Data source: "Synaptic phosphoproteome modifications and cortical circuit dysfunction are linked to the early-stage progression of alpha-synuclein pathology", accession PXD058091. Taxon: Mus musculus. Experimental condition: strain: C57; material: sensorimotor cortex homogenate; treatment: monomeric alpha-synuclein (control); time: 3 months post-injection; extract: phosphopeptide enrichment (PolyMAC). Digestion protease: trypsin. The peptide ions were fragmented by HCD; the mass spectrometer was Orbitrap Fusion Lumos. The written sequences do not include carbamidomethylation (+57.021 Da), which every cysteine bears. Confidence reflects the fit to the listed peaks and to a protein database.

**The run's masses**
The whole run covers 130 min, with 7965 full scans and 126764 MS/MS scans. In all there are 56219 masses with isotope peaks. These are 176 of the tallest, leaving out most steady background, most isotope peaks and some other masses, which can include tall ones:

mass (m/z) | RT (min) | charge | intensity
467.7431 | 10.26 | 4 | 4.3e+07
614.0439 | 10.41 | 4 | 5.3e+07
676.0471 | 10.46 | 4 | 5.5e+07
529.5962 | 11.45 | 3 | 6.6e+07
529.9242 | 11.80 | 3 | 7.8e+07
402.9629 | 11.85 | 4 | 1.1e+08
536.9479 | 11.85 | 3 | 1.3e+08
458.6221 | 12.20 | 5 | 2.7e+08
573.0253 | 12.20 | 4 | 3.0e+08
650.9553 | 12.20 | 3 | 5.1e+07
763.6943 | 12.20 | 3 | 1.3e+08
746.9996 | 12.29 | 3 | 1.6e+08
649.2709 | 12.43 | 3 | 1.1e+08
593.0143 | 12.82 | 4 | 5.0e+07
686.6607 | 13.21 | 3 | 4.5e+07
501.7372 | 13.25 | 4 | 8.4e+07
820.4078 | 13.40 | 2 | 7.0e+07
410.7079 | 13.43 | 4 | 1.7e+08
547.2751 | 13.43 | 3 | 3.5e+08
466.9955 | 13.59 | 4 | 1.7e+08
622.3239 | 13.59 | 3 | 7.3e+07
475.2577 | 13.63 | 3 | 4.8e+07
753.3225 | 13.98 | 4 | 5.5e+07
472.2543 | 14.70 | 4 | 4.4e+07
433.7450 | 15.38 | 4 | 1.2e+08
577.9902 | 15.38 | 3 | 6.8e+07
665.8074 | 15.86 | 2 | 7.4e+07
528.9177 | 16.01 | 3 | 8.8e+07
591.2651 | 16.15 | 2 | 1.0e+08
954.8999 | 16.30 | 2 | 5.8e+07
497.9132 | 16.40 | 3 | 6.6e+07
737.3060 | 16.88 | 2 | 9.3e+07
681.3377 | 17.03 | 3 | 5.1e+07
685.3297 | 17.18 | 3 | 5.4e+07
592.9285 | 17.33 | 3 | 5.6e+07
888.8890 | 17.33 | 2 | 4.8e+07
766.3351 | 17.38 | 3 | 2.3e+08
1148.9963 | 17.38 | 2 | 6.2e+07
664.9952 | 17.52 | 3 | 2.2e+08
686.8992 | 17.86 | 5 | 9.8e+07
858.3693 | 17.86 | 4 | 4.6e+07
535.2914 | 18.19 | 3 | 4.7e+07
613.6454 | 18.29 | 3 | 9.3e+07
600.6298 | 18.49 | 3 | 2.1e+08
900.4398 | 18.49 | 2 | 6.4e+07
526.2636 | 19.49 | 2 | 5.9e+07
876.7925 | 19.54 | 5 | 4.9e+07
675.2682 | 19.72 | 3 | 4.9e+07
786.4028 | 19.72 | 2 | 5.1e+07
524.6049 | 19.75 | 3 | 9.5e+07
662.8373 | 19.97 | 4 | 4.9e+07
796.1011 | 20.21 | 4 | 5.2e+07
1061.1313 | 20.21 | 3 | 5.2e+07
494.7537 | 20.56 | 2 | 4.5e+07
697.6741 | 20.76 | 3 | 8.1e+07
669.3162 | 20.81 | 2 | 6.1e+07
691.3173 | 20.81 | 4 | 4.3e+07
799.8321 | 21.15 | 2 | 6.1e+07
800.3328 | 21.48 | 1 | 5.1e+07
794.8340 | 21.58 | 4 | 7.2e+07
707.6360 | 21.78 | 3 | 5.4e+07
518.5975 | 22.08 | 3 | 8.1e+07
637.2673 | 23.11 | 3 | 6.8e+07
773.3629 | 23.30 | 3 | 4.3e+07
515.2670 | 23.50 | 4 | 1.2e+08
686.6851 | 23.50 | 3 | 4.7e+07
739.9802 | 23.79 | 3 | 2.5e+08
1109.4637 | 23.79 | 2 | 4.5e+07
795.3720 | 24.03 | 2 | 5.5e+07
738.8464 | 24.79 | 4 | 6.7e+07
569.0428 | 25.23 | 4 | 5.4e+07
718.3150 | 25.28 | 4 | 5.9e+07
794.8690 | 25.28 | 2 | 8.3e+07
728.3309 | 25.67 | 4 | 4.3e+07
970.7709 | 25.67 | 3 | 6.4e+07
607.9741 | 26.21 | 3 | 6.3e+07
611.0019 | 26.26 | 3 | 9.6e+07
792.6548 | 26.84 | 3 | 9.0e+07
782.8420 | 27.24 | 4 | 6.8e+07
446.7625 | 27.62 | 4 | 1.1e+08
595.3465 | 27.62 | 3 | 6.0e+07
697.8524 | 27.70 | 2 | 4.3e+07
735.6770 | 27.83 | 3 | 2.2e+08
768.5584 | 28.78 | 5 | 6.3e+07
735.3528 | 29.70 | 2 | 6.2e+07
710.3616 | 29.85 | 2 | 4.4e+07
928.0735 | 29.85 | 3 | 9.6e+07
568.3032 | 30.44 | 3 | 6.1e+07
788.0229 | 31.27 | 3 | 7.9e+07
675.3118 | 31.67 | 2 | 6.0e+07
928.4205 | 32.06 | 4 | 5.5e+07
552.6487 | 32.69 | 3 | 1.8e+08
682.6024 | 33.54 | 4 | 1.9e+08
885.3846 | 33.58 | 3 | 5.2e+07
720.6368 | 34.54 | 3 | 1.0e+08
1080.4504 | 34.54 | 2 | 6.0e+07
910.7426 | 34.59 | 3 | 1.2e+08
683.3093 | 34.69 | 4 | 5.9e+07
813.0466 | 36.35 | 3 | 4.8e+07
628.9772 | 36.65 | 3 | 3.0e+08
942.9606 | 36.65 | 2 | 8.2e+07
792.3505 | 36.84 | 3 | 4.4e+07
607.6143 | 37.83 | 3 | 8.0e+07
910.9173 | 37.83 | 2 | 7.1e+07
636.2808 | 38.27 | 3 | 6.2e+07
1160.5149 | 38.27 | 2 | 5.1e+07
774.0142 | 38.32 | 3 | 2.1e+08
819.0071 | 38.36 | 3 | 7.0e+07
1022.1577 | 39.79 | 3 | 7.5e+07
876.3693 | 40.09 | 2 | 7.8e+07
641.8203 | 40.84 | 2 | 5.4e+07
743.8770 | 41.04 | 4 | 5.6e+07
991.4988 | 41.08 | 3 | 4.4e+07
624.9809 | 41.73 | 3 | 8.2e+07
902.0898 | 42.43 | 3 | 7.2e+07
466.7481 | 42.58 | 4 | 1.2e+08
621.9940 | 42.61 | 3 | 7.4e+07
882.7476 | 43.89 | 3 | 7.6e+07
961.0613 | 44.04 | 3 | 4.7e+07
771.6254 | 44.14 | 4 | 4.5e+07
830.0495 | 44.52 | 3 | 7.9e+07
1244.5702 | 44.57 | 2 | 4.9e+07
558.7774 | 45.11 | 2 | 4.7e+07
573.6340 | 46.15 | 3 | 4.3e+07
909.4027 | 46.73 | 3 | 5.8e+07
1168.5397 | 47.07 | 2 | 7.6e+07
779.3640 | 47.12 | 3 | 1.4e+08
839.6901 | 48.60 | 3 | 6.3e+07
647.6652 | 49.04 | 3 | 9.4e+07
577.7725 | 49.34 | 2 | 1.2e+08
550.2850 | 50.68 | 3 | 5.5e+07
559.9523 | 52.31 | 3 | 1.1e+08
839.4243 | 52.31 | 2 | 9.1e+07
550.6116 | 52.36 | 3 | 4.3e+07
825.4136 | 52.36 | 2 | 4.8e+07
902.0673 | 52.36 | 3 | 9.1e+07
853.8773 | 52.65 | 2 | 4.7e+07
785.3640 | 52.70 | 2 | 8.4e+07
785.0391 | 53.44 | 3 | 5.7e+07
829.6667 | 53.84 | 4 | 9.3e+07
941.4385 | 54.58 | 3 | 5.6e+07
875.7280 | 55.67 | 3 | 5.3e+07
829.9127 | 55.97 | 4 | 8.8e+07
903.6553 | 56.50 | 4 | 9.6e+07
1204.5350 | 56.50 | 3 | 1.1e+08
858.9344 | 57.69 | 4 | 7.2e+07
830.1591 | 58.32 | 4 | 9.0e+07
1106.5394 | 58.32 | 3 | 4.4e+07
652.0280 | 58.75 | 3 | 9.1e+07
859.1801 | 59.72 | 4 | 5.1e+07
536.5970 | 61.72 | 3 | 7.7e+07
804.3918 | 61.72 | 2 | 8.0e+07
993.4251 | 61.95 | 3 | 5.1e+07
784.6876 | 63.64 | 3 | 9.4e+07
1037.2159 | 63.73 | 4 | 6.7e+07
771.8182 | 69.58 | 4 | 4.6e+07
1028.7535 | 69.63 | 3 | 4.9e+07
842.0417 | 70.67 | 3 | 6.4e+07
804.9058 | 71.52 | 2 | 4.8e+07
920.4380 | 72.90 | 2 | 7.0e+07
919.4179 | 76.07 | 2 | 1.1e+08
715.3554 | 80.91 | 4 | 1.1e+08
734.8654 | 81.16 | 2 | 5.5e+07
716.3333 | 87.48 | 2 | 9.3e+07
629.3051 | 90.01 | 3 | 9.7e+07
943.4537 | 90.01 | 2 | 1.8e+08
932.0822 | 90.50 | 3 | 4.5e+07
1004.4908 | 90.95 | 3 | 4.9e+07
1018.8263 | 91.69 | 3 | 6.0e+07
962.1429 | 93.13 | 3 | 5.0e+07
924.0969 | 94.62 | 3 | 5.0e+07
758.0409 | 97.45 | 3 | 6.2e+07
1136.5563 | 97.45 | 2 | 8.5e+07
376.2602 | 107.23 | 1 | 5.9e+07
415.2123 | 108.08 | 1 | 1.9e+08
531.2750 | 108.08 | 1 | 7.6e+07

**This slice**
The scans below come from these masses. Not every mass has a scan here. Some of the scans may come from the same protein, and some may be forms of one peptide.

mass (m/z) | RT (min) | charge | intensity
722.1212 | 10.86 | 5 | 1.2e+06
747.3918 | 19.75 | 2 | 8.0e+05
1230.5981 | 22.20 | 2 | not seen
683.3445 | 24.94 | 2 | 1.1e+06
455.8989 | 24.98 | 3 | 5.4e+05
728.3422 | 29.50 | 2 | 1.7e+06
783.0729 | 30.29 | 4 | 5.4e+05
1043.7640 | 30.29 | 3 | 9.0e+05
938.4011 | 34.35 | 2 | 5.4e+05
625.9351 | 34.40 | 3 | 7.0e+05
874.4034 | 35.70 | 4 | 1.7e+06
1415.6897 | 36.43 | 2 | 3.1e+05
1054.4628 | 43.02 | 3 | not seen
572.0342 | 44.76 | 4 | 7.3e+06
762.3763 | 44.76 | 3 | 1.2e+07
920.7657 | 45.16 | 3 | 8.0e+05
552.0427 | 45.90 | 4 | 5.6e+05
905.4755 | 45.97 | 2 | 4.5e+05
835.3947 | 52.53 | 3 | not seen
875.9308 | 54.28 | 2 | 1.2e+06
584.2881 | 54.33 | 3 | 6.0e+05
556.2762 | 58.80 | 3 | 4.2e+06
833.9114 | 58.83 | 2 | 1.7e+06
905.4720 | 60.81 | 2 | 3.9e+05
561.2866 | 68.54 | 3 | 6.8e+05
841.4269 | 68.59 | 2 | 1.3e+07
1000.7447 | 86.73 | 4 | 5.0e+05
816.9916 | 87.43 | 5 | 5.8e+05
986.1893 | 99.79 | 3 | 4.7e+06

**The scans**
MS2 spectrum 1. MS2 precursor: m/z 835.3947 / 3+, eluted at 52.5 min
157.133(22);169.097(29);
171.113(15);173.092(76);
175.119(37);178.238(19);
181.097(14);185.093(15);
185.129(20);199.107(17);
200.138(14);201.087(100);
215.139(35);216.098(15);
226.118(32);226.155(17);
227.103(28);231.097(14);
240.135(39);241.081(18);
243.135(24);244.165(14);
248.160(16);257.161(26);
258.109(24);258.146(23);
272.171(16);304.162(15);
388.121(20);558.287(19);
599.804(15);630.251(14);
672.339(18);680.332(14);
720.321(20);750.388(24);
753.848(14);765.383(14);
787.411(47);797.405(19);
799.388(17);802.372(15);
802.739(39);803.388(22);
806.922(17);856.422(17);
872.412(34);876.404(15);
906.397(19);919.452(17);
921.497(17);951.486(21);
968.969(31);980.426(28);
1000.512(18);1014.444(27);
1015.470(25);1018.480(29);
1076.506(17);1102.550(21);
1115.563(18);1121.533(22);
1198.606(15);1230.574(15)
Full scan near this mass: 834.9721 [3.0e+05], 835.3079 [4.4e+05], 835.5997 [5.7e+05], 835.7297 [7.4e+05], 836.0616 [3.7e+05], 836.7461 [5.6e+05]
Candidate peptides:
1. GISQT[Phospho]NLITTVT[Phospho]PEKKAEEER (prob. 45%)
2. GIS[Phospho]QTNLITTVT[Phospho]PEKKAEEER (prob. 45%)
These differ only in where the modification sits.
Source protein: Band 4.1-like protein 3 (Epb41l3, Q9WV92)
Peak labels (first sequence): b2 = 171.113 | y1 = 175.119 | b3-H2O = 240.135 | b3 = 258.146 | y2 = 304.162 | y9++ = 558.287 | y10-H3PO4++ = 599.804 | y13-H3PO4++ = 750.388 | y13++ = 799.388 | prec-H3PO4+++ = 802.739 | y14-H3PO4++ = 806.922 | b15++ = 872.412 | y8-H2O = 1000.512 | y9 = 1115.563 | y10-H3PO4 = 1198.606

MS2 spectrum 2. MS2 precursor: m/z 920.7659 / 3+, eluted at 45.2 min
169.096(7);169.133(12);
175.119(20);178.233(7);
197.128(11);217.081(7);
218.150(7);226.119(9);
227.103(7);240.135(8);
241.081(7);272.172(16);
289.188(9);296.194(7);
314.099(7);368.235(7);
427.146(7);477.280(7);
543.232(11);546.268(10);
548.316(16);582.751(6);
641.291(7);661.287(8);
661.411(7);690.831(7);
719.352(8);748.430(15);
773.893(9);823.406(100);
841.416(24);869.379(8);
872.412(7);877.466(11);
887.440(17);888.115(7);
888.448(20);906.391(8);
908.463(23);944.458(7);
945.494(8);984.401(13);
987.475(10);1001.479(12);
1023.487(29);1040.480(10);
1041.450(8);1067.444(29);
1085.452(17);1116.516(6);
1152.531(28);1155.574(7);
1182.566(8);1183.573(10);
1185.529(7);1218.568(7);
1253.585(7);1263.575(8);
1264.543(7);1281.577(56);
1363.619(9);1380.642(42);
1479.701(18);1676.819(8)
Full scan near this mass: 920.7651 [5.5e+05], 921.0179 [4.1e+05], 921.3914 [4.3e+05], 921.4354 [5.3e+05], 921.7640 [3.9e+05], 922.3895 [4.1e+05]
Candidate peptides:
1. KGSIS[Phospho]STQDTPVVVEEDCSLASSKR (prob. 35%)
2. KGS[Phospho]ISSTQDTPVVVEEDCSLASSKR (prob. 30%)
3. KGSISS[Phospho]TQDTPVVVEEDCSLASSKR (prob. 25%)
4. KGSISST[Phospho]QDTPVVVEEDCSLASSKR (prob. 10%)
These differ only in where the modification sits.
Source protein: Membrane-associated phosphatidylinositol transfer protein 3 (Pitpnm3, Q3UHE1)
Peak labels (first sequence): b2-NH3 = 169.096 | internal PV-CO = 169.133 | y1 = 175.119 | internal PV = 197.128 | internal DT = 217.081 | b4-H2O = 368.235 | y4 = 477.280 | b10++ = 543.232 | y5 = 548.316 | b11-H2O++ = 582.751 | b12++ = 641.291 | y6 = 661.411 | b13++ = 690.831 | y7 = 748.430 | b8 = 869.379 | prec-H3PO4+++ = 888.115 | prec-H3PO4+++ isotope = 888.448 | y8 = 908.463 | b9 = 984.401 | b10-H3PO4 = 987.475 | y18-H2O++ = 1001.479 | y9 = 1023.487 | b19-H2O++ = 1041.450 | b10-H2O = 1067.444 | b10 = 1085.452 | y10 = 1152.531 | a12 = 1253.585 | b12-H2O = 1263.575 | b12-NH3 = 1264.543 | b12 = 1281.577 | b13-NH3 = 1363.619 | b13 = 1380.642 | b14 = 1479.701

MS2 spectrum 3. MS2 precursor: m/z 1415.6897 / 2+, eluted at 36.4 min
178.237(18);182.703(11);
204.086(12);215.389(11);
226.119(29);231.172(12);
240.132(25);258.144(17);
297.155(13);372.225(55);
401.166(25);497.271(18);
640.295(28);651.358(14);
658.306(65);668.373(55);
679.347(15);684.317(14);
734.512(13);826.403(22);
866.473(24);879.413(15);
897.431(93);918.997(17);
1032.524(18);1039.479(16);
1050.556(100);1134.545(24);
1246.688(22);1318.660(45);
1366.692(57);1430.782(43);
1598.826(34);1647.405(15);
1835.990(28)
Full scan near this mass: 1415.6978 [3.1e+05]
Candidate peptides:
1. AAEEKEPAAPAS[Phospho]PAPSPVPSPTPAQPQK (prob. 90%)
Source protein: MAP7 domain-containing protein 1 (Map7d1, A2AJI0)
Peak labels: internal QP = 226.119 | internal PAA = 240.132 | y2-NH3 = 258.144 | internal PAQ = 297.155 | y3 = 372.225 | b4 = 401.166 | b6-H2O = 640.295 | b6 = 658.306 | y6 = 668.373 | b8 = 826.403 | y8 = 866.473 | b9-H2O = 879.413 | b9 = 897.431 | y10 = 1050.556 | b12-H3PO4 = 1134.545 | y12 = 1246.688 | prec-H3PO4++ = 1366.692 | y14 = 1430.782 | y19-H3PO4 = 1835.990

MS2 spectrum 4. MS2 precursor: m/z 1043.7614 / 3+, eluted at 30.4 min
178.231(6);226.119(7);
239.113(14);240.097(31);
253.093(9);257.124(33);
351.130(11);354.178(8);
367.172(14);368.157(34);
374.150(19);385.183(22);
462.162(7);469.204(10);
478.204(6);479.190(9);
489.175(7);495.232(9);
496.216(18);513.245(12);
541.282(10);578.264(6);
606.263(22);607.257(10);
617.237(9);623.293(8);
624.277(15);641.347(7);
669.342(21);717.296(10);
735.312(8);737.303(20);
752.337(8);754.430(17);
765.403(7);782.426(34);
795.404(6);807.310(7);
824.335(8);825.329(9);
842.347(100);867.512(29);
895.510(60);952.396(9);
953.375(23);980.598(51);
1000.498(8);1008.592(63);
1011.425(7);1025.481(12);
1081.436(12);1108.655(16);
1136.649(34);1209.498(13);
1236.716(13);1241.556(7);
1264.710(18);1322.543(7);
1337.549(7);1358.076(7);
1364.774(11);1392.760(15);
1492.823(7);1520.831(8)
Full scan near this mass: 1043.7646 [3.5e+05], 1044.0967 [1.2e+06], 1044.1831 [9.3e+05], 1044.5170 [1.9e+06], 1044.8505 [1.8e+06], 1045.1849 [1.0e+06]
Candidate peptides:
1. GLM[Oxidation]AGGRPEGQY[Phospho]SEDEDTDTEEYREAK (prob. 40%)
2. GLM[Oxidation]AGGRPEGQYS[Phospho]EDEDTDTEEYREAK (prob. 20%)
These differ only in where the modification sits.
Source protein: Chaperone Ric-8A (Ric8a, Q3TIR3), if the peptide is right
Peak labels (first sequence): y8++ = 513.245 | y6 = 795.404 | y8 = 1025.481 | y10 = 1241.556

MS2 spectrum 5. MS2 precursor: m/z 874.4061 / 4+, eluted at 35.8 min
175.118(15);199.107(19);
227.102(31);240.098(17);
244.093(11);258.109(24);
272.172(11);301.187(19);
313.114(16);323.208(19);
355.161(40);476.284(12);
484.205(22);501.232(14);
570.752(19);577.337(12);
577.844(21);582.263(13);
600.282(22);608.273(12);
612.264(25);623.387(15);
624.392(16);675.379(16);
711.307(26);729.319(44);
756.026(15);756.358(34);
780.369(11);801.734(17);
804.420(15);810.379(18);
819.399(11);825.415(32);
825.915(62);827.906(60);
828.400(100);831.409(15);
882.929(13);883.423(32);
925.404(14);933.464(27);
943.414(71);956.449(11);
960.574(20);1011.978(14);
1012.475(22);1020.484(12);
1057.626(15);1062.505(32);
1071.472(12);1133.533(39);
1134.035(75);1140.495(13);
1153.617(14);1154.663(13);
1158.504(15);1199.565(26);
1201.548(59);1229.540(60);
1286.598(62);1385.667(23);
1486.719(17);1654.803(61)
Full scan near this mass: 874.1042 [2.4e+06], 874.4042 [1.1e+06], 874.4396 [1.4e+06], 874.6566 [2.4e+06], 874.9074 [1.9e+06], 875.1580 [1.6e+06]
Candidate peptides:
1. EQRGEEVDQSAPEQEQPATVSHEEEQASTIR (prob. 99%)
Source protein: Band 4.1-like protein 3 (Epb41l3, Q9WV92)
Peak labels: y1 = 175.118 | internal PE-CO = 199.107 | internal PE = 227.102 | b2-H2O = 240.098 | internal DQ = 244.093 | b2 = 258.109 | internal PEQ = 355.161 | y4 = 476.284 | internal PEQE = 484.205 | b10-H2O++ = 570.752 | b5-H2O = 582.263 | internal PEQEQ = 612.264 | y6 = 675.379 | b6-H2O = 711.307 | b6 = 729.319 | y20+++ = 756.026 | y20+++ isotope = 756.358 | y7 = 804.420 | b7-H2O = 810.379 | y15-NH3++ = 819.399 | y15++ = 827.906 | y16-H2O++ = 882.929 | y16-NH3++ = 883.423 | b8-H2O = 925.404 | y8 = 933.464 | b8 = 943.414 | y17++ = 956.449 | y18-NH3++ = 1011.978 | y18-NH3++ isotope = 1012.475 | y18++ = 1020.484 | y9 = 1062.505 | b9 = 1071.472 | y20++ = 1133.533 | y20++ isotope = 1134.035 | b10-H2O = 1140.495 | b10 = 1158.504 | y10 = 1199.565 | a11 = 1201.548 | b11 = 1229.540 | y11 = 1286.598 | y12 = 1385.667 | y13 = 1486.719 | y15 = 1654.803

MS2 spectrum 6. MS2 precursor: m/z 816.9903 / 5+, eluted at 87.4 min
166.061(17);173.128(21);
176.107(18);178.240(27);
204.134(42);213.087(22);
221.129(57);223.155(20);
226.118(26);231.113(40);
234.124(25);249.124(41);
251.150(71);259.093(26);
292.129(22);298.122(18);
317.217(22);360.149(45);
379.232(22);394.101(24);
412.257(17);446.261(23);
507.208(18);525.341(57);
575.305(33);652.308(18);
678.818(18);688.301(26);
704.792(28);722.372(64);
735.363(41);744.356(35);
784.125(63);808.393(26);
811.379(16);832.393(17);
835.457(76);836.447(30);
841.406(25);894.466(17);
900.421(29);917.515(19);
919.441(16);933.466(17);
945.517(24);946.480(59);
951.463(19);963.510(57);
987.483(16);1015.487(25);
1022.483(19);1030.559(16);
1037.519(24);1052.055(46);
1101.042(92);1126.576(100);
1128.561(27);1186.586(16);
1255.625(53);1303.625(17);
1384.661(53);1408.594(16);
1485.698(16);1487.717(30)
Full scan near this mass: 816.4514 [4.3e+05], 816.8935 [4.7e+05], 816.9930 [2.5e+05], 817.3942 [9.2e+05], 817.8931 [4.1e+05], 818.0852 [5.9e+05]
Candidate peptides:
1. IPQEPRPSPEGDPSPPPPPTPMSALVPDT[Phospho]PPDT[Phospho]PPALK at M+1 (prob. 60%)
Source protein: MAP7 domain-containing protein 1 (Map7d1, A2AJI0), if the peptide is right
Peak labels: y5 = 525.341 | b12++ = 652.308 | y12++ = 704.792 | b14-H2O++ = 735.363 | b14++ = 744.356 | b16-H2O++ = 832.393 | b16++ = 841.406 | y8-H2O = 900.421 | y9-H3PO4 = 917.515 | y9 = 1015.487 | b20++ = 1037.519 | b23-NH3++ = 1186.586 | b12 = 1303.625 | y12 = 1408.594 | b14 = 1487.717

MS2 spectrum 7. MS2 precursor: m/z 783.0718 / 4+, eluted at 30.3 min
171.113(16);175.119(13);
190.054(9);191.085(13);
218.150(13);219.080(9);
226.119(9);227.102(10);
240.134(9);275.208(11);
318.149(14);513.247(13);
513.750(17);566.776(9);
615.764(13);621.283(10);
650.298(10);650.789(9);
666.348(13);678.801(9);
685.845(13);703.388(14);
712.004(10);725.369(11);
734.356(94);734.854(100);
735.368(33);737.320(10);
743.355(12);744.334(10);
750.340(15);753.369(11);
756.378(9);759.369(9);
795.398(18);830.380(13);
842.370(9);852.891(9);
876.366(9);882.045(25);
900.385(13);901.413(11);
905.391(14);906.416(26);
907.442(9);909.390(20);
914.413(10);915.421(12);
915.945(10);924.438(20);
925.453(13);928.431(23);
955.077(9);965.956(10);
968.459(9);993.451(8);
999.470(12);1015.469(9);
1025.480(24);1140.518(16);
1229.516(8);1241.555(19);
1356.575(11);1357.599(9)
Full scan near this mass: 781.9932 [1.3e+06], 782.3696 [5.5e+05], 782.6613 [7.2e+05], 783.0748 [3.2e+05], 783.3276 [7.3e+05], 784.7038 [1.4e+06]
Candidate peptides:
1. GLM[Oxidation]AGGRPEGQYS[Phospho]EDEDTDTEEYREAK (prob. 60%)
2. GLM[Oxidation]AGGRPEGQY[Phospho]SEDEDTDTEEYREAK (prob. 25%)
These differ only in where the modification sits.
Source protein: Chaperone Ric-8A (Ric8a, Q3TIR3)
Peak labels (first sequence): b2 = 171.113 | y2 = 218.150 | b3 = 318.149 | y8++ = 513.247 | y8++ isotope = 513.750 | y10++ = 621.283 | y5 = 666.348 | y11++ = 678.801 | b8 = 756.378 | y6 = 795.398 | y21+++ = 876.366 | y7-H2O = 906.416 | y7 = 924.438 | y8 = 1025.480 | y9 = 1140.518 | y10 = 1241.555 | y11 = 1356.575 | y24-H3PO4++ = 1357.599

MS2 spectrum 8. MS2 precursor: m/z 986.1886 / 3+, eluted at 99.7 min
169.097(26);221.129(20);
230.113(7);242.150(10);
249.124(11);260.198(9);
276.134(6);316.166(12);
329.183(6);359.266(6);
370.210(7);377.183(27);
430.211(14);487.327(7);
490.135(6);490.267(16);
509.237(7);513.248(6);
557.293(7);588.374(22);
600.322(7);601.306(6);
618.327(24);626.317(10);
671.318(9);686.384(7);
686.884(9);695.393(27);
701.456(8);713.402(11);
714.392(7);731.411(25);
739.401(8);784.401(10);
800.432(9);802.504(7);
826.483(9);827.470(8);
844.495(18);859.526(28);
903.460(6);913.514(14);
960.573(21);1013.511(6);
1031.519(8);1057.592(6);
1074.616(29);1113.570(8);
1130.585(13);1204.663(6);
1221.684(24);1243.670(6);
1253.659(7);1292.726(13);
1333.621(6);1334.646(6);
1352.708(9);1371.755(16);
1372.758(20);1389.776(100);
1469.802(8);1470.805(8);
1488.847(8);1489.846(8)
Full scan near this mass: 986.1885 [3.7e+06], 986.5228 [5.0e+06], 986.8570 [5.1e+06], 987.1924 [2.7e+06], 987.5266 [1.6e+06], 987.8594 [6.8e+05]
Candidate peptides:
1. TFQLQLLSPSSS[Phospho]VVPAFNTGTITQVIK (prob. 30%)
2. TFQLQLLSPSS[Phospho]SVVPAFNTGTITQVIK (prob. 25%)
3. TFQLQLLSPS[Phospho]SSVVPAFNTGTITQVIK (prob. 20%)
4. TFQLQLLS[Phospho]PSSSVVPAFNTGTITQVIK (prob. 20%)
These differ only in where the modification sits.
Source protein: AP-1 complex subunit gamma-1 (Ap1g1, P22892)
Peak labels (first sequence): internal PA = 169.097 | a2 = 221.129 | internal TQ = 230.113 | internal QL = 242.150 | b2 = 249.124 | y2 = 260.198 | internal FQ = 276.134 | internal PAF = 316.166 | internal TQV = 329.183 | y3 = 359.266 | internal QLQ = 370.210 | b3 = 377.183 | internal PAFN = 430.211 | y4 = 487.327 | b4 = 490.267 | y5 = 588.374 | b5-H2O = 600.322 | b5 = 618.327 | y13-H2O++ = 686.384 | y13-NH3++ = 686.884 | y13++ = 695.393 | y6 = 701.456 | b6-H2O = 713.402 | b6 = 731.411 | y7 = 802.504 | b7-H2O = 826.483 | b7-NH3 = 827.470 | b7 = 844.495 | y8 = 859.526 | b8-H2O = 913.514 | y9 = 960.573 | y19++ = 1013.511 | y10-NH3 = 1057.592 | y10 = 1074.616 | y21++ = 1113.570 | y11-NH3 = 1204.663 | y11 = 1221.684 | y12 = 1292.726 | y13-H2O = 1371.755 | y13-NH3 = 1372.758 | y13 = 1389.776 | b14-H3PO4 = 1469.802 | b14-H3PO4 isotope = 1470.805 | y14 = 1488.847 | y14 isotope = 1489.846

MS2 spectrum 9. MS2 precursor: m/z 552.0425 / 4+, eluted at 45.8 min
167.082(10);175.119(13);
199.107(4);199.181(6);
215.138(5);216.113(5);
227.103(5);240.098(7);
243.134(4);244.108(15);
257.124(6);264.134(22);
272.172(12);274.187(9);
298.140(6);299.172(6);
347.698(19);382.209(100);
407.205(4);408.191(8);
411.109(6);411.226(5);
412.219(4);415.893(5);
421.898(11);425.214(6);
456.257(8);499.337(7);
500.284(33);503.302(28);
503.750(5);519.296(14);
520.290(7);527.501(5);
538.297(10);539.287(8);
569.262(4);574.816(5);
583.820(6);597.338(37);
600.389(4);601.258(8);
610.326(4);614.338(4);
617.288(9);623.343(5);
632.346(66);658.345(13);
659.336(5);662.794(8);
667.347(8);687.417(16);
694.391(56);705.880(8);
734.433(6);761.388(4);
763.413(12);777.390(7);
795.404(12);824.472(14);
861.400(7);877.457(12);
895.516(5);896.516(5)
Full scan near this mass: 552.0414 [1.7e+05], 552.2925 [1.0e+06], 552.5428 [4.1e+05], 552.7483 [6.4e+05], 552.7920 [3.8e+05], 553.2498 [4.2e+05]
Candidate peptides:
1. QQPALEQFPEAAAHSTPVKR (prob. 99%)
Source protein: Band 4.1-like protein 3 (Epb41l3, Q9WV92)
Peak labels: y1 = 175.119 | b2-NH3 = 240.098 | b2 = 257.124 | internal PEA = 298.140 | y8+++ = 299.172 | b4-H2O = 407.205 | b4-NH3 = 408.191 | internal PALE = 411.226 | y12+++ = 421.898 | b4 = 425.214 | y4 = 499.337 | y10++ = 519.296 | b5-H2O = 520.290 | b5 = 538.297 | internal PALEQ = 539.287 | y11-H2O++ = 574.816 | y11++ = 583.820 | y5 = 600.389 | y12-H2O++ = 623.343 | y12++ = 632.346 | b6 = 667.347 | y6 = 687.417 | y13++ = 705.880 | y14-NH3++ = 761.388 | b7-H2O = 777.390 | b7 = 795.404 | y7 = 824.472 | y8 = 895.516 | y8 isotope = 896.516

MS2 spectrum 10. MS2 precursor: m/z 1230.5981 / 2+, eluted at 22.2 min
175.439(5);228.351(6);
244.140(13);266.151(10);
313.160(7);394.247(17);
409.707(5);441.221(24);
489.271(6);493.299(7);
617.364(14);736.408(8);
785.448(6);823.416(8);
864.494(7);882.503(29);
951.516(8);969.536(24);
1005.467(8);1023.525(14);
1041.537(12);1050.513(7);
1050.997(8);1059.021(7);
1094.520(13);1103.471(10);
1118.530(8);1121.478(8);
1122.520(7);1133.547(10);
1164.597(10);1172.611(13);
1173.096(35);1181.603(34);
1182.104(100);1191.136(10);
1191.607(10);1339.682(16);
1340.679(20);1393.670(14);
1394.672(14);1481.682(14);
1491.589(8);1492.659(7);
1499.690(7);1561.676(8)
Candidate peptides:
1. RSS[Phospho]QPSPTTVPASDSPPAKQDVK (prob. 65%)
2. RS[Phospho]SQPSPTTVPASDSPPAKQDVK (prob. 20%)
These differ only in where the modification sits.
Source protein: MAP7 domain-containing protein 1 (Map7d1, A2AJI0)
Peak labels (first sequence): b2 = 244.140 | internal PPA = 266.151 | b3-H3PO4 = 313.160 | internal PPAK = 394.247 | b4-H3PO4 = 441.221 | y4 = 489.271 | y5 = 617.364 | y7 = 785.448 | b8-H3PO4 = 823.416 | y8-H2O = 864.494 | y8 = 882.503 | y9-H2O = 951.516 | y9 = 969.536 | b10-H3PO4 = 1023.525 | b21-H3PO4++ = 1059.021 | b10-H2O = 1103.471 | prec-H3PO4++ = 1181.603 | b12-H3PO4 = 1191.607 | y13 = 1339.682 | y13 isotope = 1340.679 | b14-H3PO4 = 1393.670 | b14-H3PO4 isotope = 1394.672

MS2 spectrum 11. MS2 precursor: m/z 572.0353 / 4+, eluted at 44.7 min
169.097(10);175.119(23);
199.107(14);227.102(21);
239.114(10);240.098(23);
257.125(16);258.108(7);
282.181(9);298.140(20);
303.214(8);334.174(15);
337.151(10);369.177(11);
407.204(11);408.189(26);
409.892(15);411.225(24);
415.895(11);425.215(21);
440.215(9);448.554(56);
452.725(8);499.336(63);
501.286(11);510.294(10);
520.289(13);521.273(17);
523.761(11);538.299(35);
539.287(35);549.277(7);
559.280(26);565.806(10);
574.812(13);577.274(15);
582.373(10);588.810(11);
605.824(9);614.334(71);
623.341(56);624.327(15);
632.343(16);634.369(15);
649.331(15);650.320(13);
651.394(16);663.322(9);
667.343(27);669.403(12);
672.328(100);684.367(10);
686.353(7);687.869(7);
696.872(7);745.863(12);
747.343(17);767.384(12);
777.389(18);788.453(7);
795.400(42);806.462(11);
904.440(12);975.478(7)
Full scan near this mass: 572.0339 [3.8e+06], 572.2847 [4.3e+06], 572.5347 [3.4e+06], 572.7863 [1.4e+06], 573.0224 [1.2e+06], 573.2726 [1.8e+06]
Compared with scan 9, this peptide measures about 79.97 Da heavier. The peaks in common include that scan's b2, b4, b5, b6, b7, y1 and y4. Shifted by that mass, divided by the ion's charge: scan 9's y6 to 767.384, y7 to 904.440, y8 to 975.478, y10++ to 559.280, y12++ to 672.328.
Candidate peptides:
1. QQPALEQFPEAAAHST[Phospho]PVKR (prob. 95%)
Source protein: Band 4.1-like protein 3 (Epb41l3, Q9WV92)
Peak labels: internal PA = 169.097 | y1 = 175.119 | internal PE-CO = 199.107 | internal PE = 227.102 | b2-H2O = 239.114 | b2-NH3 = 240.098 | b2 = 257.125 | internal EQ = 258.108 | internal PAL = 282.181 | internal PEA = 298.140 | y2 = 303.214 | b3-NH3 = 337.151 | internal PEAA = 369.177 | b4-H2O = 407.204 | b4-NH3 = 408.189 | internal PALE = 411.225 | b4 = 425.215 | internal PEAAA = 440.215 | y12+++ = 448.554 | y7++ = 452.725 | y4 = 499.336 | y10-H3PO4++ = 510.294 | b5-H2O = 520.289 | b5-NH3 = 521.273 | y9++ = 523.761 | b5 = 538.299 | internal PALEQ = 539.287 | y10++ = 559.280 | y11-H3PO4++ = 574.812 | internal PEAAAH = 577.274 | y5-H3PO4 = 582.373 | y12-H3PO4++ = 623.341 | b6-H2O = 649.331 | b6-NH3 = 650.320 | y5-NH3 = 663.322 | b6 = 667.343 | y6-H3PO4 = 669.403 | y12++ = 672.328 | internal PALEQF = 686.353 | y13-H3PO4++ = 696.872 | y13++ = 745.863 | y6 = 767.384 | b7-H2O = 777.389 | b7 = 795.400 | y7-H3PO4 = 806.462 | y7 = 904.440 | y8 = 975.478

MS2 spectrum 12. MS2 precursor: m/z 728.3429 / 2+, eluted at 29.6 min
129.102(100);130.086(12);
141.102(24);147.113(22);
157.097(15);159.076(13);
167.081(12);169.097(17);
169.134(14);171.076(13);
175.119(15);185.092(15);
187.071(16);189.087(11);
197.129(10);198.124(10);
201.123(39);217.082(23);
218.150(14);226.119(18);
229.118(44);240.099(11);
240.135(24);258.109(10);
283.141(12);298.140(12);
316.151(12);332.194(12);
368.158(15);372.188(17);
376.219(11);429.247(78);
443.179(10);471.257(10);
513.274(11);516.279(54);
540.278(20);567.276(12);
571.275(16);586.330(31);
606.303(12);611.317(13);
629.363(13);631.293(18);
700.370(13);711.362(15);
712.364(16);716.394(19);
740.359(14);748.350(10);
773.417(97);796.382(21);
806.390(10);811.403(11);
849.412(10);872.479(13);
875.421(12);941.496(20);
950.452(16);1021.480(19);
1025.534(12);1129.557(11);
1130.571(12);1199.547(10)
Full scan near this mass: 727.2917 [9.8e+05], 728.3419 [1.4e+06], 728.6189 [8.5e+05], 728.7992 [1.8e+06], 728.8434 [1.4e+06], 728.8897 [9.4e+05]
Candidate peptides:
1. VESTS[Phospho]VGSISPGGAK (prob. 95%)
Source protein: Band 4.1-like protein 3 (Epb41l3, Q9WV92)
Peak labels: y1-H2O = 129.102 | y1-NH3 = 130.086 | y1 = 147.113 | a2 = 201.123 | y2 = 218.150 | b2 = 229.118 | internal PGGA = 283.141 | b3-H2O = 298.140 | b3 = 316.151 | y4 = 332.194 | y5 = 429.247 | y11-H3PO4++ = 471.257 | y6 = 516.279 | y7 = 629.363 | y8 = 716.394 | y9 = 773.417 | y10 = 872.479 | y11-H2O = 1021.480

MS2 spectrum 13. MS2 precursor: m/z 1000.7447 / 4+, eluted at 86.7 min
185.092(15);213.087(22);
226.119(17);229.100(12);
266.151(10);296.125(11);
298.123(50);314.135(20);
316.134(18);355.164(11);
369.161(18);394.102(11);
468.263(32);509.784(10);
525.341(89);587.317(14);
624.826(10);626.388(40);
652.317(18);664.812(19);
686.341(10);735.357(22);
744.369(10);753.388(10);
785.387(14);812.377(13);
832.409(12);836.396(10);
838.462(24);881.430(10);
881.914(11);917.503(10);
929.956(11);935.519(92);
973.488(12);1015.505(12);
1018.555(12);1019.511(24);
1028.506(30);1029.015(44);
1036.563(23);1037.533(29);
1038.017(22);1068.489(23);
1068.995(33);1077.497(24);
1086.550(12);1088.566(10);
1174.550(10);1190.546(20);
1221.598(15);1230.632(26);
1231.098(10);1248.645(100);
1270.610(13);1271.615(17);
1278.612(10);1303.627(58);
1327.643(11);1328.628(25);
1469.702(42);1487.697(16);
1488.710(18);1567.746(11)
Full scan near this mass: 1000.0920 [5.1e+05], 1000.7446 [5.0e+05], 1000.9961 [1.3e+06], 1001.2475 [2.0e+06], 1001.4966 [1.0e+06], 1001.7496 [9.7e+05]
Candidate peptides:
1. IPQEPRPSPEGDPS[Phospho]PPPPPTPMSALVPDTPPDTPPALK (prob. 75%)
2. IPQEPRPSPEGDPSPPPPPT[Phospho]PMSALVPDTPPDTPPALK (prob. 10%)
These differ only in where the modification sits.
Source protein: MAP7 domain-containing protein 1 (Map7d1, A2AJI0)
Peak labels (first sequence): internal PS = 185.092 | internal DP = 213.087 | internal PQ = 226.119 | internal PM = 229.100 | internal PPA = 266.151 | internal SPE-H2O = 296.125 | internal PMS-H2O = 298.123 | internal SPE = 314.135 | internal PMS = 316.134 | internal PQE = 355.164 | y9++ = 468.263 | y10-H2O++ = 509.784 | y5 = 525.341 | internal PPPPPT = 587.317 | y12++ = 624.826 | y6 = 626.388 | b12++ = 652.317 | b14-H3PO4++ = 735.357 | b16-H3PO4++ = 832.409 | y8 = 838.462 | y9-H2O = 917.503 | y9 = 935.519 | y10-H2O = 1018.555 | b20-H3PO4++ = 1028.506 | b20-H3PO4++ isotope = 1029.015 | y10 = 1036.563 | b20-H2O++ = 1068.489 | b20-NH3++ = 1068.995 | b20++ = 1077.497 | b24-H3PO4++ = 1221.598 | y12-H2O = 1230.632 | y12 = 1248.645 | b12 = 1303.627 | b14-H3PO4 = 1469.702

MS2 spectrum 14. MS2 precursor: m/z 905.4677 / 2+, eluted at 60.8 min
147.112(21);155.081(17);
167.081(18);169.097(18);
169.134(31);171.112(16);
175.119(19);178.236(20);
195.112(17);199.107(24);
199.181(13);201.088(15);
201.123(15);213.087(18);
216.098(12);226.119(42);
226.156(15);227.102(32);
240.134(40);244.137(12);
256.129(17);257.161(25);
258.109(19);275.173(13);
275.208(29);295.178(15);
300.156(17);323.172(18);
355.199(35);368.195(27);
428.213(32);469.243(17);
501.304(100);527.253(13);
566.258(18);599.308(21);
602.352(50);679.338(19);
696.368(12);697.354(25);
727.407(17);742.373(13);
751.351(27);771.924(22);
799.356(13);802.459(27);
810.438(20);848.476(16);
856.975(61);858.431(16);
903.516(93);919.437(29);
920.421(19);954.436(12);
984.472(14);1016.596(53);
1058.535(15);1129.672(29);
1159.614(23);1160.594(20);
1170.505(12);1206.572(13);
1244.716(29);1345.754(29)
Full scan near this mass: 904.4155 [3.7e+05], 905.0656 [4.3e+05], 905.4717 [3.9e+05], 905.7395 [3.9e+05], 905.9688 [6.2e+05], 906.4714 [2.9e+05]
Candidate peptides:
1. GISQT[Phospho]NLITTVTPEKK (prob. 55%)
2. GIS[Phospho]QTNLITTVTPEKK (prob. 35%)
These differ only in where the modification sits.
Source protein: Band 4.1-like protein 3 (Epb41l3, Q9WV92)
Peak labels (first sequence): y1 = 147.112 | b2 = 171.112 | b3-H2O = 240.134 | y2 = 275.208 | internal PEK = 355.199 | b4-H2O = 368.195 | b5-H3PO4 = 469.243 | y4 = 501.304 | y5 = 602.352 | b7-H3PO4 = 696.368 | y7 = 802.459 | y8 = 903.516 | y9 = 1016.596 | y10 = 1129.672

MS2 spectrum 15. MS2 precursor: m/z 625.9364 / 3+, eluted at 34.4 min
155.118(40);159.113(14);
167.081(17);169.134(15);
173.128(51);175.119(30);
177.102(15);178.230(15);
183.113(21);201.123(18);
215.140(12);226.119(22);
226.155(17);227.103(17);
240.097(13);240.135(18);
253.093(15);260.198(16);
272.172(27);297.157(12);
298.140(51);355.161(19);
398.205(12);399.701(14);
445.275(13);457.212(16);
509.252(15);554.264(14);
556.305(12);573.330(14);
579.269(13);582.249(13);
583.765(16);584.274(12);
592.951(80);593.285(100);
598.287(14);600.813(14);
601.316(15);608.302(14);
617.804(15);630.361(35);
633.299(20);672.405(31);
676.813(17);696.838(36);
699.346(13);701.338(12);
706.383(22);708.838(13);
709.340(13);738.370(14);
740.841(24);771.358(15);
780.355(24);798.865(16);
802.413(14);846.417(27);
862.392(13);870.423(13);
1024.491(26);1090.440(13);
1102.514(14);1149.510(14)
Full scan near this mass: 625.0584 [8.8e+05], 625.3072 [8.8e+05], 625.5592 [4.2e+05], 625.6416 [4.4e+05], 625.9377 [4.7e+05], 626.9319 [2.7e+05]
Candidate peptides:
1. S[Phospho]LDGASVSENHEIYM[Oxidation]K (prob. 99%)
Source protein: Band 4.1-like protein 3 (Epb41l3, Q9WV92)
Peak labels: b2-H3PO4 = 183.113 | a2 = 253.093 | b3-H3PO4 = 298.140 | b4-H3PO4 = 355.161 | y3 = 457.212 | y9++ = 583.765 | prec-H3PO4+++ = 593.285 | y10++ = 633.299 | y11++ = 676.813 | y5 = 699.346 | y13++ = 740.841 | y9-CH4SO = 1102.514 | y9-NH3 = 1149.510

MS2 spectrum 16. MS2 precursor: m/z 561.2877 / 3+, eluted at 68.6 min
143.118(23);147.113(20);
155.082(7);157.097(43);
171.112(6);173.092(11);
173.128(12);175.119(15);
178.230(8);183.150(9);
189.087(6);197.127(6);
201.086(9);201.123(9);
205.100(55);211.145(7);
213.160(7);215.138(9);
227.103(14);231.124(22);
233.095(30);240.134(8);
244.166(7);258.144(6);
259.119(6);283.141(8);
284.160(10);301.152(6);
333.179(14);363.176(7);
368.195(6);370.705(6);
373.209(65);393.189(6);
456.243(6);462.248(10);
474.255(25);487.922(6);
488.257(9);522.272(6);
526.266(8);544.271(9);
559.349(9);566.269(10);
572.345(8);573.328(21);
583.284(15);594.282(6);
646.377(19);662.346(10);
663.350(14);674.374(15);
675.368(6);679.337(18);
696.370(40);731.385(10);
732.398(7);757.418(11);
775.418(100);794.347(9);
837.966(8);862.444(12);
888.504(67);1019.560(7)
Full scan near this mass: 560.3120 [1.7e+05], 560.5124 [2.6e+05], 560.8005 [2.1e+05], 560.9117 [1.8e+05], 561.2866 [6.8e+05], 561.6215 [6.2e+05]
Candidate peptides:
1. GIS[Phospho]QTNLITTVTPEK (prob. 85%)
2. GISQT[Phospho]NLITTVTPEK (prob. 15%)
These differ only in where the modification sits.
Source protein: Band 4.1-like protein 3 (Epb41l3, Q9WV92)
Peak labels (first sequence): a2 = 143.118 | y1 = 147.113 | b2 = 171.112 | internal TV-CO = 173.128 | internal IT-H2O = 197.127 | internal TV = 201.123 | internal IT = 215.138 | internal PE = 227.103 | b3-H3PO4 = 240.134 | y2-H2O = 258.144 | b4-H3PO4 = 368.195 | y3 = 373.209 | y4-H2O = 456.243 | y4 = 474.255 | y5 = 573.328 | b6-H3PO4 = 583.284 | y6 = 674.374 | b7-H3PO4 = 696.370 | y7-H2O = 757.418 | y7 = 775.418 | b7 = 794.347 | y8 = 888.504

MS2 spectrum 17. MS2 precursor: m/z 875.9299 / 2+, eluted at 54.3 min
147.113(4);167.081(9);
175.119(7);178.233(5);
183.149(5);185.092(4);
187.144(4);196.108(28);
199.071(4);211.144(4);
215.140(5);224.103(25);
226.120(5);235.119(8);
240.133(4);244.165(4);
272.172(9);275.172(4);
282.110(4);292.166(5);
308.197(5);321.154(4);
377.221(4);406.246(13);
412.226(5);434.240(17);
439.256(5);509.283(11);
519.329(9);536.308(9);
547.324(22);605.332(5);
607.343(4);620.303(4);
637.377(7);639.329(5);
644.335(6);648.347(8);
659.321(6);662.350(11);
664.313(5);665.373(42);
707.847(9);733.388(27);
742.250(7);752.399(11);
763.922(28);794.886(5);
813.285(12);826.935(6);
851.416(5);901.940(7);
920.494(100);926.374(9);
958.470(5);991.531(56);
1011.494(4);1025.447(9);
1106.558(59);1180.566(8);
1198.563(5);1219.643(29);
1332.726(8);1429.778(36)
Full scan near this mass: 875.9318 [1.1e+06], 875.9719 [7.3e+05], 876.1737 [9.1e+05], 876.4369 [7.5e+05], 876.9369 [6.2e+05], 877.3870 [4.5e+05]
Candidate peptides:
1. GS[Phospho]PPLLDAPASPPQAPR (prob. 99%)
Source protein: Membrane-associated phosphatidylinositol transfer protein 3 (Pitpnm3, Q3UHE1)
Peak labels: internal SP-H2O = 167.081 | y1 = 175.119 | internal PL-CO = 183.149 | internal SP = 185.092 | internal PL = 211.144 | b3-H3PO4 = 224.103 | internal PQ = 226.120 | internal APA = 240.133 | y2 = 272.172 | internal PPL = 308.197 | b4-H3PO4 = 321.154 | y8++ = 412.226 | b5-H3PO4 = 434.240 | internal PLLD = 439.256 | internal PPLLD = 536.308 | b6-H3PO4 = 547.324 | internal PPLLDA = 607.343 | y6-NH3 = 648.347 | b7-H3PO4 = 662.350 | y6 = 665.373 | b8-H3PO4 = 733.388 | y7 = 752.399 | y15++ = 763.922 | prec-H3PO4++ = 826.935 | y9 = 920.494 | y10 = 991.531 | y11 = 1106.558 | y12 = 1219.643 | y13 = 1332.726 | y14 = 1429.778

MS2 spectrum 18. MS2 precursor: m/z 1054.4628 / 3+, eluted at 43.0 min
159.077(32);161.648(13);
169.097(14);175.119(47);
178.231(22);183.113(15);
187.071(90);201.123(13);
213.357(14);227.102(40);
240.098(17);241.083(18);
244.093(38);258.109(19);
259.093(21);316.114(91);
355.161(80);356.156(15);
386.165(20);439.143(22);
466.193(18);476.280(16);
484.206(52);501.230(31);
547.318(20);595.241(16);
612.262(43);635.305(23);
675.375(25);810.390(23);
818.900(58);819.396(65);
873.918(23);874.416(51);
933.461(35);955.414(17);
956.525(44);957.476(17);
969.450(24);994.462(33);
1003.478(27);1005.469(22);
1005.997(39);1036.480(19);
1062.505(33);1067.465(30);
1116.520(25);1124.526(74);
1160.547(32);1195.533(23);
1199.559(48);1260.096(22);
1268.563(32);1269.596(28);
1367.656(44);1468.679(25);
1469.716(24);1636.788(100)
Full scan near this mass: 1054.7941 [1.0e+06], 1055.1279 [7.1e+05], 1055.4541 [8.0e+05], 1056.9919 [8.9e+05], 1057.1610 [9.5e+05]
Against scan 5, the neutral mass is about 333.23 Da lighter. Recurring here: that scan's y1, y4, y6, y8, y9 and y10.
Candidate peptides:
1. GEEVDQSAPEQEQPATVS[Phospho]HEEEQASTIR (prob. 95%)
Source protein: Band 4.1-like protein 3 (Epb41l3, Q9WV92)
Peak labels: a2 = 159.077 | y1 = 175.119 | b2 = 187.071 | b3 = 316.114 | internal PEQ = 355.161 | internal QEQ = 386.165 | y4 = 476.280 | internal PEQE = 484.206 | y5 = 547.318 | internal PEQEQ = 612.262 | y6 = 675.375 | y15-H3PO4++ = 818.900 | y15-H3PO4++ isotope = 819.396 | y8 = 933.461 | y9 = 1062.505 | y20-H3PO4++ = 1124.526 | y10 = 1199.559 | y12-H3PO4 = 1367.656 | y15-H3PO4 = 1636.788

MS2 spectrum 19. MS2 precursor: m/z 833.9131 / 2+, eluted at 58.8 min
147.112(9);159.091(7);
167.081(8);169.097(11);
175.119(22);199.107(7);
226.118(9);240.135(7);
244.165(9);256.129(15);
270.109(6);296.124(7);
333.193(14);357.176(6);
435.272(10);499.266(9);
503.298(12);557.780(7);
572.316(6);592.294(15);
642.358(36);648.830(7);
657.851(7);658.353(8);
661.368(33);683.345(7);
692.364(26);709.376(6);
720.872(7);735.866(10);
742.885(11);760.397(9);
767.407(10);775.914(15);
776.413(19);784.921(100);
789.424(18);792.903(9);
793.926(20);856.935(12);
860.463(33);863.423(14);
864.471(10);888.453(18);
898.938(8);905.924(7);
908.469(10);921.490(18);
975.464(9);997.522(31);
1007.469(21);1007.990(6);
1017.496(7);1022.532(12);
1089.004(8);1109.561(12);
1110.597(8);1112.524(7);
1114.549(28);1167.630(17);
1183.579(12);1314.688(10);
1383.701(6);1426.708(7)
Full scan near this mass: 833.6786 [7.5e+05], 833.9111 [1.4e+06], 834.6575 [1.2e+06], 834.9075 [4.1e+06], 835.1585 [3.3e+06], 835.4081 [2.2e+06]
Candidate peptides:
1. KGS[Phospho]FGLHAQPEFLR (prob. 99%)
Source protein: Membrane-associated phosphatidylinositol transfer protein 3 (Pitpnm3, Q3UHE1)
Peak labels: b2-NH3 = 169.097 | y1 = 175.119 | internal QP = 226.118 | y3 = 435.272 | y8++ = 499.266 | b6-H3PO4 = 572.316 | y11++ = 657.851 | y11++ isotope = 658.353 | y5 = 661.368 | y12-H3PO4++ = 692.364 | b7-H3PO4 = 709.376 | y13-H3PO4++ = 720.872 | prec-H3PO4++ = 784.921 | y6 = 789.424 | y7 = 860.463 | b9-H3PO4 = 908.469 | y8 = 997.522 | y9 = 1110.597 | y10 = 1167.630 | y11 = 1314.688 | y12-H3PO4 = 1383.701

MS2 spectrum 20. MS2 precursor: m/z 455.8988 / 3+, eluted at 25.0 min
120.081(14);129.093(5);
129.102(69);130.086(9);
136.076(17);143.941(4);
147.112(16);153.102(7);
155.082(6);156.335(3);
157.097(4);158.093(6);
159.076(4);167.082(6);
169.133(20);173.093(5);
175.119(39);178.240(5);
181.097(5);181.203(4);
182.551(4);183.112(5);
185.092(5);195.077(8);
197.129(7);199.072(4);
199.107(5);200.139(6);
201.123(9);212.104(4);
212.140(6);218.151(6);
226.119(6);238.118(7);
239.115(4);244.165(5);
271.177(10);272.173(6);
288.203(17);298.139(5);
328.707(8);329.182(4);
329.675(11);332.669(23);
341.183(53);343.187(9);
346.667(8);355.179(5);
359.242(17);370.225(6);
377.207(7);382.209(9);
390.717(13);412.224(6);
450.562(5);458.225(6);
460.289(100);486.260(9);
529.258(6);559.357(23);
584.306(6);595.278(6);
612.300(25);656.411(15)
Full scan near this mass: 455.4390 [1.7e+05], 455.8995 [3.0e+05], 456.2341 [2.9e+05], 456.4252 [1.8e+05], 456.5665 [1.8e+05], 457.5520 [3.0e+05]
Candidate peptides:
1. KAEEAT[Phospho]PVTALR (prob. 99%)
Source protein: Band 4.1-like protein 3 (Epb41l3, Q9WV92)
Peak labels: y1-NH3 = 158.093 | y1 = 175.119 | b2-NH3 = 183.112 | b2 = 200.139 | y2-NH3 = 271.177 | y2 = 288.203 | y6++ = 328.707 | b3 = 329.182 | b7-H3PO4++ = 355.179 | y3 = 359.242 | y7-H3PO4++ = 370.225 | b4 = 458.225 | y4 = 460.289 | b5 = 529.258 | y5 = 559.357 | b6-H3PO4 = 612.300 | y6 = 656.411

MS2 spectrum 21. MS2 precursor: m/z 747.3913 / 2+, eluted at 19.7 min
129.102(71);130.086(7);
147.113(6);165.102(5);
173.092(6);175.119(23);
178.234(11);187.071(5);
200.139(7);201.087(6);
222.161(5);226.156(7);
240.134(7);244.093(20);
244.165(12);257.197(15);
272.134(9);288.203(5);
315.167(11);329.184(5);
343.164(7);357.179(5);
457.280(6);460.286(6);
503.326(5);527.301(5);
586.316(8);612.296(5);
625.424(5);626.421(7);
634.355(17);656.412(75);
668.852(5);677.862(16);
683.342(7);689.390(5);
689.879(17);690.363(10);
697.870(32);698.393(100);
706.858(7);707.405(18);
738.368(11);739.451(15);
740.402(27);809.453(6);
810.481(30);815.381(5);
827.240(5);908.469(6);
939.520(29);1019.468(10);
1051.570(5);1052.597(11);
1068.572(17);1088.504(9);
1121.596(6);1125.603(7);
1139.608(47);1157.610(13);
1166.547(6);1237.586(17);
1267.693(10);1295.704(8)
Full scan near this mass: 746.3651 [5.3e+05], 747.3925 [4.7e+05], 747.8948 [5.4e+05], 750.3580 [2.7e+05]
Relative to scan 20, this peptide measures about 128.09 Da heavier. The peaks in common include that scan's y1, y2, y4 and y6. Moved by the same mass: that scan's b3 to 457.280 (b4 here), b4 to 586.316 (b5 here).
Candidate peptides:
1. KKAEEAT[Phospho]PVTALR (prob. 99%)
Source protein: Band 4.1-like protein 3 (Epb41l3, Q9WV92)
Peak labels: internal TA = 173.092 | y1 = 175.119 | internal KA = 200.139 | internal AE = 201.087 | b2 = 257.197 | y2 = 288.203 | b6++ = 329.184 | b4 = 457.280 | y4 = 460.286 | b5 = 586.316 | y12-H3PO4++ = 634.355 | y6 = 656.412 | y12++ = 683.342 | prec-H3PO4++ = 698.393 | y7-H3PO4 = 739.451 | b7-H3PO4 = 740.402 | y8-H3PO4 = 810.481 | y8 = 908.469 | y9-H3PO4 = 939.520 | y10-H3PO4 = 1068.572 | y11-H3PO4 = 1139.608 | y10 = 1166.547 | y11 = 1237.586 | y12-H3PO4 = 1267.693

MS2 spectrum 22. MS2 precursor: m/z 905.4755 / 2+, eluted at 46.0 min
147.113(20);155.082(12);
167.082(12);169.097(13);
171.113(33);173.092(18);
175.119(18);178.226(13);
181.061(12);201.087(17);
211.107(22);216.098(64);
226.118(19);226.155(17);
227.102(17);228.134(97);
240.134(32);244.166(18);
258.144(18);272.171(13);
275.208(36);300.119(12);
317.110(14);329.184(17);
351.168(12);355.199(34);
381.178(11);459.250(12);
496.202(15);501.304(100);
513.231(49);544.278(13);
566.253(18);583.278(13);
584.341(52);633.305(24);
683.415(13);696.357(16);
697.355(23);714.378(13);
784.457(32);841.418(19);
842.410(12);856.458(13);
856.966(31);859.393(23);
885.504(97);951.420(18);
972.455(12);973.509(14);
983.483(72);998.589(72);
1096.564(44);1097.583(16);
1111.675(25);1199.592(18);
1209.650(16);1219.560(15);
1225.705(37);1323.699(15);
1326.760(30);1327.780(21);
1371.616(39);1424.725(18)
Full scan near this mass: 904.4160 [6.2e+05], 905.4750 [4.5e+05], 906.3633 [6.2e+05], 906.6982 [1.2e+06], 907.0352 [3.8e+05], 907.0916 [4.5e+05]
Against scan 16, the neutral mass is about 128.10 Da heavier. Shared peaks include that scan's b2 and y1. Shifted by that mass: that scan's y3 to 501.304 (y4 here).
Candidate peptides:
1. GISQTNLITTVT[Phospho]PEKK (prob. 99%)
Source protein: Band 4.1-like protein 3 (Epb41l3, Q9WV92)
Peak labels: y1 = 147.113 | b2 = 171.113 | internal SQ = 216.098 | internal PE = 227.102 | internal NL = 228.134 | b3-H2O = 240.134 | b3 = 258.144 | y2 = 275.208 | internal ISQ = 329.184 | internal PEK = 355.199 | y4 = 501.304 | b6-H2O = 583.278 | y5-H3PO4 = 584.341 | y6-H3PO4 = 683.415 | b7-NH3 = 697.355 | b7 = 714.378 | y7-H3PO4 = 784.457 | y8-H3PO4 = 885.504 | y8 = 983.483 | y9-H3PO4 = 998.589 | y9 = 1096.564 | y10-H3PO4 = 1111.675 | y10 = 1209.650 | y11-H3PO4 = 1225.705 | y11 = 1323.699 | y12-H3PO4 = 1326.760 | y12 = 1424.725

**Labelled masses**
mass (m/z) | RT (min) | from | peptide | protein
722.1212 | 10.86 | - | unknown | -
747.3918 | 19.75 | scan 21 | KKAEEAT[Phospho]PVTALR | Epb41l3
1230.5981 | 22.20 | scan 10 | RSS[Phospho]QPSPTTVPASDSPPAKQDVK (site uncertain) | Map7d1
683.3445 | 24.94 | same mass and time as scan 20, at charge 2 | KAEEAT[Phospho]PVTALR | Epb41l3
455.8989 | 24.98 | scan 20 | KAEEAT[Phospho]PVTALR | Epb41l3
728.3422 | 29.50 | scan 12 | VESTS[Phospho]VGSISPGGAK | Epb41l3
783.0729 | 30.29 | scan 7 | GLM[Oxidation]AGGRPEGQYS[Phospho]EDEDTDTEEYREAK (site uncertain) | Ric8a
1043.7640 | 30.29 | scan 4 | GLM[Oxidation]AGGRPEGQY[Phospho]SEDEDTDTEEYREAK (only a guess) | Ric8a, if the peptide is right
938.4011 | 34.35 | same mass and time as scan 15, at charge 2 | S[Phospho]LDGASVSENHEIYM[Oxidation]K | Epb41l3
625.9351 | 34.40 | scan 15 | S[Phospho]LDGASVSENHEIYM[Oxidation]K | Epb41l3
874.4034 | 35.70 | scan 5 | EQRGEEVDQSAPEQEQPATVSHEEEQASTIR | Epb41l3
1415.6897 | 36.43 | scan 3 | AAEEKEPAAPAS[Phospho]PAPSPVPSPTPAQPQK | Map7d1
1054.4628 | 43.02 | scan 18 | GEEVDQSAPEQEQPATVS[Phospho]HEEEQASTIR | Epb41l3
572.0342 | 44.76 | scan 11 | QQPALEQFPEAAAHST[Phospho]PVKR | Epb41l3
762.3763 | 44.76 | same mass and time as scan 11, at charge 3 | QQPALEQFPEAAAHST[Phospho]PVKR | Epb41l3
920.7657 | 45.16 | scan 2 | KGSIS[Phospho]STQDTPVVVEEDCSLASSKR (site uncertain) | Pitpnm3
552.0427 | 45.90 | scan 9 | QQPALEQFPEAAAHSTPVKR | Epb41l3
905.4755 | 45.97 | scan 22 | GISQTNLITTVT[Phospho]PEKK | Epb41l3
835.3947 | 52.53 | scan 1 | GISQT[Phospho]NLITTVT[Phospho]PEKKAEEER (site uncertain) | Epb41l3
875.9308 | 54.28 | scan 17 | GS[Phospho]PPLLDAPASPPQAPR | Pitpnm3
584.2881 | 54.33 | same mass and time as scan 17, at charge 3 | GS[Phospho]PPLLDAPASPPQAPR | Pitpnm3
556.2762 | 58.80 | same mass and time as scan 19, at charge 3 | KGS[Phospho]FGLHAQPEFLR | Pitpnm3
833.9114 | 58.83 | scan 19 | KGS[Phospho]FGLHAQPEFLR | Pitpnm3
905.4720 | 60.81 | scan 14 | GISQT[Phospho]NLITTVTPEKK (site uncertain) | Epb41l3
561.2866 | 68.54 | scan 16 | GIS[Phospho]QTNLITTVTPEK (site uncertain) | Epb41l3
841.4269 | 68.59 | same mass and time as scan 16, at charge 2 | GIS[Phospho]QTNLITTVTPEK (site uncertain) | Epb41l3
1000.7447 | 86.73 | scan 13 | IPQEPRPSPEGDPS[Phospho]PPPPPTPMSALVPDTPPDTPPALK (site uncertain) | Map7d1
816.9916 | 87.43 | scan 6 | IPQEPRPSPEGDPSPPPPPTPMSALVPDT[Phospho]PPDT[Phospho]PPALK at M+1 (uncertain) | Map7d1, if the peptide is right
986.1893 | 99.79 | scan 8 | TFQLQLLSPSSS[Phospho]VVPAFNTGTITQVIK (site uncertain) | Ap1g1

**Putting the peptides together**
- Scans 1, 5, 9, 11, 12, 14, 15, 16, 18, 20, 21 and 22: 10 peptides of Band 4.1-like protein 3 (Epb41l3, Q9WV92). These scans cover residues 49-68, 451-466, 484-504, 512-524, 747-777 and 795-809 of its 929 residues.
- Scans 2, 17 and 19: 3 peptides of Membrane-associated phosphatidylinositol transfer protein 3 (Pitpnm3, Q3UHE1). These scans cover residues 293-317, 494-510 and 905-918 of its 974 residues.
- Scans 3, 10 and 13: 3 peptides of MAP7 domain-containing protein 1 (Map7d1, A2AJI0). These scans cover residues 21-58, 113-135 and 533-560 of its 846 residues. Scan 6 may belong here too.